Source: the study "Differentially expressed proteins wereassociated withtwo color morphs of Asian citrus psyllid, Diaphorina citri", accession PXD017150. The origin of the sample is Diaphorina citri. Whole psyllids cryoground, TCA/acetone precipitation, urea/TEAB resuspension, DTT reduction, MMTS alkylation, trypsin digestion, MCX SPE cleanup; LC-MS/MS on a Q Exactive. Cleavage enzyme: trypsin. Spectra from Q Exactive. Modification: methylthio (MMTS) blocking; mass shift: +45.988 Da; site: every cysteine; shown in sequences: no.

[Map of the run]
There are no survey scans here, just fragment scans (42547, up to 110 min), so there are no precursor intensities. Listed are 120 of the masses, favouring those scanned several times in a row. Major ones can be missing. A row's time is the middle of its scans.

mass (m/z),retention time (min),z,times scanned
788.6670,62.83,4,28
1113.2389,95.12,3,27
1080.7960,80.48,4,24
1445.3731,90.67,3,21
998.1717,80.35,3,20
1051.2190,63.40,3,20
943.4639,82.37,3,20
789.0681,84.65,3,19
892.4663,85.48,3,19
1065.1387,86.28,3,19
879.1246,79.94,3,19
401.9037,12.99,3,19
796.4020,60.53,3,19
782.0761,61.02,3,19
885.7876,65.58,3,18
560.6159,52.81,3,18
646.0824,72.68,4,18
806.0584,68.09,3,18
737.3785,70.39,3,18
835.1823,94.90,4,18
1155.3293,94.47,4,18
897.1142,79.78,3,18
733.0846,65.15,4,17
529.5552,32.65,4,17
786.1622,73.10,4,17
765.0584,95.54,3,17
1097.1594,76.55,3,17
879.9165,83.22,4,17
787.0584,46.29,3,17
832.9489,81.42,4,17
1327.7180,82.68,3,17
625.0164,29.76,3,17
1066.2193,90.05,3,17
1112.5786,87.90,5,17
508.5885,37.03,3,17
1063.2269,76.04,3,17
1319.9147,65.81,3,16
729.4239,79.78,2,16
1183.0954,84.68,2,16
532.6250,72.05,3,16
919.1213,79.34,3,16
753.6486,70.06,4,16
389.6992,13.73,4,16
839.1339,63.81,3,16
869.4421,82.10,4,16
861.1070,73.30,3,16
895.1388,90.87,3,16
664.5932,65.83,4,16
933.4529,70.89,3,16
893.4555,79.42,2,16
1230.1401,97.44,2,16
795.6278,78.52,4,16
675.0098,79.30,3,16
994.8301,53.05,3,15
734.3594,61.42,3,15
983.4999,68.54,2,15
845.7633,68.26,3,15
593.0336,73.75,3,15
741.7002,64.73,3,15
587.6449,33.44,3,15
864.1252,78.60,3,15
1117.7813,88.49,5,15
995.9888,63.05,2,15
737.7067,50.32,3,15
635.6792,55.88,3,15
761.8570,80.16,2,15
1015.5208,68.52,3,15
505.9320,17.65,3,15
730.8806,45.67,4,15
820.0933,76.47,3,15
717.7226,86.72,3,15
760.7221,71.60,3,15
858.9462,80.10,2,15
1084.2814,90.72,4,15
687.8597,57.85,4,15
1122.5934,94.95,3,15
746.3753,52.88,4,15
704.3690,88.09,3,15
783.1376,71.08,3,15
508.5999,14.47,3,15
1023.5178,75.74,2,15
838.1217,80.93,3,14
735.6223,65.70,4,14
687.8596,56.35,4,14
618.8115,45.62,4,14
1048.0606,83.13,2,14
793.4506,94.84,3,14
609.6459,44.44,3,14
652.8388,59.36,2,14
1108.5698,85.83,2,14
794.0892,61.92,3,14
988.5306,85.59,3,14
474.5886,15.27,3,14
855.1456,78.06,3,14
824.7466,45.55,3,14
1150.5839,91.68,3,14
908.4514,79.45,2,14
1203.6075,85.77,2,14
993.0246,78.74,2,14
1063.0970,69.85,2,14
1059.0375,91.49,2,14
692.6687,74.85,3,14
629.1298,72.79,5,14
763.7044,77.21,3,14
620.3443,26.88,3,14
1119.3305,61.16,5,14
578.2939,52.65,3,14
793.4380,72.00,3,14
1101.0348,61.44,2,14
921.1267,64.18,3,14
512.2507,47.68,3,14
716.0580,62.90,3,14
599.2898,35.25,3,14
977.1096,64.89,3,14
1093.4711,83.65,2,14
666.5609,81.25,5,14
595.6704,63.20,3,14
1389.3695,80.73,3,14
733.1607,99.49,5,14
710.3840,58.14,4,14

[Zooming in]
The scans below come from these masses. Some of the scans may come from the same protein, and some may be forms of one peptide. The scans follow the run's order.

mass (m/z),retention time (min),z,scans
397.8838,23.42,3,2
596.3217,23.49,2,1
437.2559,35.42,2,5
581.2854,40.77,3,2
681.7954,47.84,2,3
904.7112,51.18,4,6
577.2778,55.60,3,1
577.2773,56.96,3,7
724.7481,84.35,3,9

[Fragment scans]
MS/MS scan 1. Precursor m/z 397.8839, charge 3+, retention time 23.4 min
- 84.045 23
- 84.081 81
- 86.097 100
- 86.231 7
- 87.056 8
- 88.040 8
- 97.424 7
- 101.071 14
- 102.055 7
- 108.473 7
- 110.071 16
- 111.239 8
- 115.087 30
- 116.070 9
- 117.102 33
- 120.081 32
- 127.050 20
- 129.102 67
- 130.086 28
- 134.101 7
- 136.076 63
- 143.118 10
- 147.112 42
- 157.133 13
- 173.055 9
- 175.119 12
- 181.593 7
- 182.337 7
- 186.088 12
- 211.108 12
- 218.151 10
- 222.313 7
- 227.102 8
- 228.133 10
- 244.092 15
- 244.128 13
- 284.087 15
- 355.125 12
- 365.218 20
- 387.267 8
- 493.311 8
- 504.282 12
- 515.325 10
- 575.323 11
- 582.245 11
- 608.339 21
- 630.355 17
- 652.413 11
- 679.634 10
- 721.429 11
Fragment annotation: 147.112 [y1 +K]; 218.151 [y2 +A]; 365.218 [y3 +F]; 493.311 [y4 +K]; 608.339 [y5 +D]; 721.429 [y6 +L]; 228.133 [b2 +VQ]; 129.102 [y1-H2O]; 130.086 [y1-NH3]; 211.108 [b2-NH3]; 244.092 [int(GDA)]; 504.282 [int(LDKF)]; 84.045 [immonium Q-NH3]; 84.081 [immonium K-NH3]; 86.097 [immonium L/I]; 88.040 [immonium D]; 101.071 [immonium Q]; 120.081 [immonium F]
Best match: VQGDALDKFAK (99%)

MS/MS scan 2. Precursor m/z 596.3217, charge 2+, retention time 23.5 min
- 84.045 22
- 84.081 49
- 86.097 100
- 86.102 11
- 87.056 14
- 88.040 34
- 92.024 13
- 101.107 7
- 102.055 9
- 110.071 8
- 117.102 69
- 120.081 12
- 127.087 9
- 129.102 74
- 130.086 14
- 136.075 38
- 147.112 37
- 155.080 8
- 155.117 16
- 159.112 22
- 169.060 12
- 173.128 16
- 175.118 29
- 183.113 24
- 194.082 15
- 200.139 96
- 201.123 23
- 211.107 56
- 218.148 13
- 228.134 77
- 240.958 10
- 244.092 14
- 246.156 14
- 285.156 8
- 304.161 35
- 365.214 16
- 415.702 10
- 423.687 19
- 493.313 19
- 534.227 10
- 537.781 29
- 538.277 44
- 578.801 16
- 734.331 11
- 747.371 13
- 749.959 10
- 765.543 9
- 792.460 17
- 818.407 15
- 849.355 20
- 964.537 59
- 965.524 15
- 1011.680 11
The same neutral mass as scan 1, at another charge and at about the same time. Shared peaks include scan 1's b2, y1, y2, y3 and y4.
Fragment annotation: 147.112 [y1 +K]; 218.148 [y2 +A]; 365.214 [y3 +F]; 493.313 [y4 +K]; 792.460 [y7 +ALD]; 228.134 [b2 +VQ]; 285.156 [b3 +G]; 129.102 [y1-H2O]; 130.086 [y1-NH3]; 201.123 [y2-NH3]; 537.781 [y10-H2O 2+]; 538.277 [y10-NH3 2+]; 211.107 [b2-NH3]; 200.139 [a2]; 244.092 [int(GDA)]; 84.045 [immonium Q-NH3]; 84.081 [immonium K-NH3]; 86.097 [immonium L/I]; 88.040 [immonium D]; 101.107 [immonium K]; 120.081 [immonium F]
Best match: VQGDALDKFAK (99%)

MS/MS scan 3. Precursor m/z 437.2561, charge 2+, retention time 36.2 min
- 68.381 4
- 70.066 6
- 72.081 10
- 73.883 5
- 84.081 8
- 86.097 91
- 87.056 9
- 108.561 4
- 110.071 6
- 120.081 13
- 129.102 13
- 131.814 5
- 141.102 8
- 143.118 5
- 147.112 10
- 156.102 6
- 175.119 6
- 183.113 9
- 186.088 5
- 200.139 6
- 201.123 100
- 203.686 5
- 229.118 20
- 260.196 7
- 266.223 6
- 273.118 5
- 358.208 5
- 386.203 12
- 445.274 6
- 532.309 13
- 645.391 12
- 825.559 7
Fragment annotation: 147.112 [y1 +K]; 260.196 [y2 +I]; 445.274 [y4 +AN]; 532.309 [y5 +S]; 645.391 [y6 +L]; 229.118 [b2 +DL]; 129.102 [y1-H2O]; 201.123 [a2]; 186.088 [int(AN)]; 273.118 [int(SAN)]; 386.203 [int(LSAN)]; 84.081 [immonium K-NH3]; 86.097 [immonium L/I]; 87.056 [immonium N]
Best match: DLLSANIK (85%)

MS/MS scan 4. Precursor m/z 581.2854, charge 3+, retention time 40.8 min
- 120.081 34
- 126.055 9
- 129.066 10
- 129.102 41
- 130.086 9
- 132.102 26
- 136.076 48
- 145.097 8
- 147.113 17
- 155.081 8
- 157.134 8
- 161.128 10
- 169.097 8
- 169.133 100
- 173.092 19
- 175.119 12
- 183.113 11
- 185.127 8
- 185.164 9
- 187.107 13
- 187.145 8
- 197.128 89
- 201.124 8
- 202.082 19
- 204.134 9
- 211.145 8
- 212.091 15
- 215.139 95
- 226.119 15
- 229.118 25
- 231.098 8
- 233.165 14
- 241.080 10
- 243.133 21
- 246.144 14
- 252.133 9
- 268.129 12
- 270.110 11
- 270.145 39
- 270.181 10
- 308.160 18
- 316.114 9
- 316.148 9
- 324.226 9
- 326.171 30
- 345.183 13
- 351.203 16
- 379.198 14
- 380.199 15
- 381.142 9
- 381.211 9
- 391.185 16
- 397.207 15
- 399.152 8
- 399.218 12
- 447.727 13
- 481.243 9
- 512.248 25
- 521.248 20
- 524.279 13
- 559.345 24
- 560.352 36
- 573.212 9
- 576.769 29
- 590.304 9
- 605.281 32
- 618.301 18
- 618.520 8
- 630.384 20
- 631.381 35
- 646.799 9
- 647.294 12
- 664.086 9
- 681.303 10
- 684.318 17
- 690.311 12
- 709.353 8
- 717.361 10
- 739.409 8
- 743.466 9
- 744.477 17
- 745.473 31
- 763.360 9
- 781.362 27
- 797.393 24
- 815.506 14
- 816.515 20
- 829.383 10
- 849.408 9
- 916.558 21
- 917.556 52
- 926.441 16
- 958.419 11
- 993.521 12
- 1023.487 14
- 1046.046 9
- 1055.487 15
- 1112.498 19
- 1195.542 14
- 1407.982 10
Fragment annotation: none
Best match: no reliable match

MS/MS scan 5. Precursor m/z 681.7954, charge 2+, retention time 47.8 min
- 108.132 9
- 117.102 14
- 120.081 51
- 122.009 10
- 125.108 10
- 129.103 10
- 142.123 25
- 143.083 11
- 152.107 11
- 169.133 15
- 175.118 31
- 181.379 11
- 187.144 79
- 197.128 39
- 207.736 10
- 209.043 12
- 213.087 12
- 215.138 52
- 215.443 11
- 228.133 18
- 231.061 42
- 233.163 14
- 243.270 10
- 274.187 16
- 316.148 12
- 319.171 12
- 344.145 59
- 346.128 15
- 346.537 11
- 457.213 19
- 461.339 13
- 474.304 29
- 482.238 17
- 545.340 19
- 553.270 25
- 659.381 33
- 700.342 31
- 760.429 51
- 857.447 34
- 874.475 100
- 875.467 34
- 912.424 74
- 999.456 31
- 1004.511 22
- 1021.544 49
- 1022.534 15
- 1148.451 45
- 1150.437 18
Fragment annotation: 175.118 [y1 +R]; 319.171 [y3 +GS]; 482.238 [y4 +Y]; 553.270 [y5 +A]; 700.342 [y6 +F]; 912.424 [y8 +PD]; 999.456 [y9 +S]; 1148.451 [y10 +C]; 215.138 [b2 +LT]; 197.128 [b2-H2O]; 346.128 [b3-H2O]; 187.144 [a2]; 120.081 [immonium F]
Best match: LTCSPDFAYGSR (99%)

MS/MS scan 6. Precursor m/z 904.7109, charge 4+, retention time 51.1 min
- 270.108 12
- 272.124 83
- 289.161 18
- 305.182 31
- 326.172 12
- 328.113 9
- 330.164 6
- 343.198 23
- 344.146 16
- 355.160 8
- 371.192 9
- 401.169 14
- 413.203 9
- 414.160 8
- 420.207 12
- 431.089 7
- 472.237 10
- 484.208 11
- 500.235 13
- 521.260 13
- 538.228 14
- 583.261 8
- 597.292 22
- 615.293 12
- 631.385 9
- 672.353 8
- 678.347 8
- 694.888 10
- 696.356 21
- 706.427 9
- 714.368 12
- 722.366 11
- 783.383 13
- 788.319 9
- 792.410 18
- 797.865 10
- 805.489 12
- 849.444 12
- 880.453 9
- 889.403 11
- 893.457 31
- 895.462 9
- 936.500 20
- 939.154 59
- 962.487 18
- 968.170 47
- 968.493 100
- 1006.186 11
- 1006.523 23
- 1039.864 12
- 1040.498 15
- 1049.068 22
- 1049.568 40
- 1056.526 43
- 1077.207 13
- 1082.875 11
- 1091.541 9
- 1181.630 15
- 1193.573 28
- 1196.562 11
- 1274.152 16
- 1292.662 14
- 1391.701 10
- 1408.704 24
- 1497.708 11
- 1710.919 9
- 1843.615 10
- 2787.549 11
Fragment annotation: 305.182 [y3 +GTK]; 420.207 [y4 +D]; 521.260 [y5 +T]; 792.410 [y8 +GTL]; 893.457 [y9 +T]; 1056.526 [y10 +Y]; 1193.573 [y11 +H]; 597.292 [y11 2+]; 1292.662 [y12 +V]; 1391.701 [y13 +V]; 696.356 [y13 2+]; 936.500 [y18 2+]; 1049.068 [y20 2+ +PK]; 849.444 [y24 3+]; 939.154 [y27 3+ +PGD]; 968.170 [y28 3+ +S]; 272.124 [b3 +GVD]; 371.192 [b4 +V]; 500.235 [b5 +E]; 714.368 [b7 +TL]; 583.261 [b6-H2O]; 783.383 [b8-H2O]; 880.453 [b9-H2O]; 343.198 [a4]; 472.237 [a5]; 270.108 [int(PGD)]; 330.164 [int(VET)]; 344.146 [int(DVE)]; 1049.568 [y20 2+ iso1]
Best match: GVDVETLSPGDGQTYPKPGQVVVVHYTGTLTDGTK (99%)

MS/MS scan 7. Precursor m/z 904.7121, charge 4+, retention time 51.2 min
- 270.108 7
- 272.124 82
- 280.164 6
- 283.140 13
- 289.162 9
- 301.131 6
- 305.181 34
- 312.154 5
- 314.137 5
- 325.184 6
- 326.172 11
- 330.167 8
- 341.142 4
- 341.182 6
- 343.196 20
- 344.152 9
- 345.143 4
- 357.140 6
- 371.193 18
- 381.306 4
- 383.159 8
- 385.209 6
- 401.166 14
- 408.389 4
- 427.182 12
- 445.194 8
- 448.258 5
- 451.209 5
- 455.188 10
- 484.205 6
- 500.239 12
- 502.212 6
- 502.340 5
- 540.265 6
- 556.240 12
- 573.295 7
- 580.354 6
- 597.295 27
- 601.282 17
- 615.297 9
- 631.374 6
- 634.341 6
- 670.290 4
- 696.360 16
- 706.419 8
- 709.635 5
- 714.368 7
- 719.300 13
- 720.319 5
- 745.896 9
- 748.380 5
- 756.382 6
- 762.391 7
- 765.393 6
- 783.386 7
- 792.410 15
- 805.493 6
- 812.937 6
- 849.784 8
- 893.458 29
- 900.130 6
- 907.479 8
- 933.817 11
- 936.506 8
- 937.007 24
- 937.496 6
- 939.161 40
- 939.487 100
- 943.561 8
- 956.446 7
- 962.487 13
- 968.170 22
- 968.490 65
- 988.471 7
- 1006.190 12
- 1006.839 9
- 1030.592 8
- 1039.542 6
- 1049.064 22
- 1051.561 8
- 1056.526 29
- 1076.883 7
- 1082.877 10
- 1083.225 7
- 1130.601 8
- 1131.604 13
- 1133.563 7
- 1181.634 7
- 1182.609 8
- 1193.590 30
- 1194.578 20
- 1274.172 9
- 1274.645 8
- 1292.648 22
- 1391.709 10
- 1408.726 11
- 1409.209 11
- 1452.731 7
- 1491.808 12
Same precursor as scan 6 and at about the same time. Shared peaks include that scan's y11 2+, y12, y13, y13 2+, y18 2+, y20 2+, y27 3+ and y28 3+.
Fragment annotation: 305.181 [y3 +GTK]; 634.341 [y6 +LTD]; 792.410 [y8 +GT]; 893.458 [y9 +T]; 1056.526 [y10 +Y]; 1193.590 [y11 +H]; 597.295 [y11 2+]; 1292.648 [y12 +V]; 1391.709 [y13 +V]; 696.360 [y13 2+]; 745.896 [y14 2+ +V]; 936.506 [y18 2+]; 1049.064 [y20 2+ +PK]; 1130.601 [y21 2+ +Y]; 939.161 [y27 3+]; 968.170 [y28 3+ +S]; 1039.542 [y30 3+ +TL]; 272.124 [b3 +GVD]; 371.193 [b4 +V]; 500.239 [b5 +E]; 601.282 [b6 +T]; 714.368 [b7 +L]; 1274.645 [y12-H2O]; 783.386 [b8-H2O]; 343.196 [a4]; 270.108 [int(PGD)]; 283.140 [int(PGQ)]; 312.154 [int(VET-H2O)]; 330.167 [int(VET)]; 357.140 [int(SPGD)]; 445.194 [int(DVET)]; 455.188 [int(PGDGQ)]; 556.240 [int(PGDGQT)]; 939.487 [y27 3+ iso1]
Best match: GVDVETLSPGDGQTYPKPGQVVVVHYTGTLTDGTK (99%)

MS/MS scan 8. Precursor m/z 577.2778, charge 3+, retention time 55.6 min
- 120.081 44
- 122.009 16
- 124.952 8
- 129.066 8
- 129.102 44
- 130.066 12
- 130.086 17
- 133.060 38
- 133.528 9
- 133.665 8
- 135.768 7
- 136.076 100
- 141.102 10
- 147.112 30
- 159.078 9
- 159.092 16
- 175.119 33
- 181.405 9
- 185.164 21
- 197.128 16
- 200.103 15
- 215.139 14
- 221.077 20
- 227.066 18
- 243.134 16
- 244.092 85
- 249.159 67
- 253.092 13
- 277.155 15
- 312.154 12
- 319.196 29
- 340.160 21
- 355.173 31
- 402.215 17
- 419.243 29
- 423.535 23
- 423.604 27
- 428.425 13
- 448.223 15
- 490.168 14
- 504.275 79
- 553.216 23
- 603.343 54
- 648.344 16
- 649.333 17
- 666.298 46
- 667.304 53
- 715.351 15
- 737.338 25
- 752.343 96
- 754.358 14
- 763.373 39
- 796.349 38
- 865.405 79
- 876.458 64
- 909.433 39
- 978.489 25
Fragment annotation: 147.112 [y1 +K]; 319.196 [y3 +TA]; 504.275 [y5 +GQ]; 603.343 [y6 +V]; 752.343 [y7 +C]; 553.216 [b5]; 666.298 [b6 +I]; 737.338 [b7 +A]; 865.405 [b8 +Q]; 978.489 [b9 +L]; 129.102 [y1-H2O]; 130.086 [y1-NH3]; 159.092 [immonium W]
Best match: GWDHGIAQLCVGQTAK (99%)

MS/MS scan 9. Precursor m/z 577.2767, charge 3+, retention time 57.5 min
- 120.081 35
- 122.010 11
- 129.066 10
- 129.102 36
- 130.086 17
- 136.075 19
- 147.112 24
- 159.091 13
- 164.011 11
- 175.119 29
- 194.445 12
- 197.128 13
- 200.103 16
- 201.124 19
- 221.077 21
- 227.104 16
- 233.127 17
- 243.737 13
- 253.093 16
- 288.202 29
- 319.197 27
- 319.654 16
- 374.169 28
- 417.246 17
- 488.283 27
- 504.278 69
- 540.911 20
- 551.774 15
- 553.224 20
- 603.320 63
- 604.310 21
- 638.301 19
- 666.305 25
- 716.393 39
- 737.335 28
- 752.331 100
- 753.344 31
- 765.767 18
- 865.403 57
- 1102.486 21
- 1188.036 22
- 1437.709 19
Same precursor as scan 8, but 2 min later. The peaks in common include that scan's b5, b6, b7, b8, y1, y3, y5 and y7.
Fragment annotation: 147.112 [y1 +K]; 319.197 [y3 +TA]; 504.278 [y5 +GQ]; 752.331 [y7 +CV]; 553.224 [b5]; 666.305 [b6 +I]; 737.335 [b7 +A]; 865.403 [b8 +Q]; 129.102 [y1-H2O]; 130.086 [y1-NH3]; 201.124 [y2-NH3]; 638.301 [a6]; 159.091 [immonium W]
Best match: GWDHGIAQLCVGQTAK (99%)

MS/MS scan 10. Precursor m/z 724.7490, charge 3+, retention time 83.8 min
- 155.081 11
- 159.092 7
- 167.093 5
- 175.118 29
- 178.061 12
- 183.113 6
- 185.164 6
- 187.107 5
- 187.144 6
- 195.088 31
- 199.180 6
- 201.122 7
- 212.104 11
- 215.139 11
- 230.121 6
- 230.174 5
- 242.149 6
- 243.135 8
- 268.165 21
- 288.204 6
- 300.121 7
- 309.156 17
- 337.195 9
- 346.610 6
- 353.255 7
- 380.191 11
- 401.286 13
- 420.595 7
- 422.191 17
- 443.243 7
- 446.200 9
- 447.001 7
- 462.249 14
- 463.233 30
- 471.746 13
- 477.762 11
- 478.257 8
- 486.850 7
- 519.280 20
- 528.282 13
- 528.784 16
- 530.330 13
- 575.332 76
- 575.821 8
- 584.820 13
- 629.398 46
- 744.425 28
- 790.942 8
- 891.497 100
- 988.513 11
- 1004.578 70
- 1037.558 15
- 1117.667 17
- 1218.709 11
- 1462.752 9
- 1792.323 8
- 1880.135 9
Fragment annotation: 175.118 [y1 +R]; 288.204 [y2 +L]; 401.286 [y3 +L]; 530.330 [y4 +E]; 629.398 [y5 +V]; 744.425 [y6 +D]; 891.497 [y7 +F]; 1004.578 [y8 +I]; 1117.667 [y9 +L]; 1218.709 [y10 +T]; 195.088 [b2 +GH]; 462.249 [b5 +PGI]; 575.332 [b6 +I]; 477.762 [b10 2+]; 528.282 [b11 2+ +T]; 584.820 [b12 2+ +L]; 790.942 [y14-NH3 2+]; 1037.558 [b11-H2O]; 519.280 [b11-H2O 2+]; 575.821 [b12-H2O 2+]; 167.093 [a2]; 155.081 [int(PG)]; 187.144 [int(TL-CO)]; 212.104 [int(PN)]; 215.139 [int(TL)]; 243.135 [int(EL)]; 268.165 [int(PGI)]; 309.156 [int(PPN)]; 380.191 [int(PPNA)]; 528.784 [b11 2+ iso1]
Best match: GHPGIIPPNATLIFDVELLR (90%)

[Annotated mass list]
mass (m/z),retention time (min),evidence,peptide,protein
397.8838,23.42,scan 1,VQGDALDKFAK,"Malate dehydrogenase, cytoplasmic (A0A3Q0ITA9)"
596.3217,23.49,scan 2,VQGDALDKFAK,"Malate dehydrogenase, cytoplasmic (A0A3Q0ITA9)"
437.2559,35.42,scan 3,DLLSANIK,"Malate dehydrogenase, cytoplasmic (A0A3Q0ITA9)"
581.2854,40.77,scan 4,unknown,-
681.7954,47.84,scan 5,LTCSPDFAYGSR,peptidylprolyl isomerase (Q0PXV5)
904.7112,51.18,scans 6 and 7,GVDVETLSPGDGQTYPKPGQVVVVHYTGTLTDGTK,peptidylprolyl isomerase (Q0PXV5)
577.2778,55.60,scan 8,GWDHGIAQLCVGQTAK,peptidylprolyl isomerase (Q0PXV5)
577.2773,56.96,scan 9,GWDHGIAQLCVGQTAK,peptidylprolyl isomerase (Q0PXV5)
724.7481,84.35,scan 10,GHPGIIPPNATLIFDVELLR,peptidylprolyl isomerase (Q0PXV5)

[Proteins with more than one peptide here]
- Scans 1, 2 and 3: 2 peptides of Malate dehydrogenase, cytoplasmic (LOC108252409, A0A3Q0ITA9). These scans cover residues 15-22 and 26-36 of its 63 residues.
- Scans 5, 6, 7, 8, 9 and 10: 4 peptides of peptidylprolyl isomerase (Q0PXV5). These scans cover residues 2-36 and 59-106 of its 109 residues.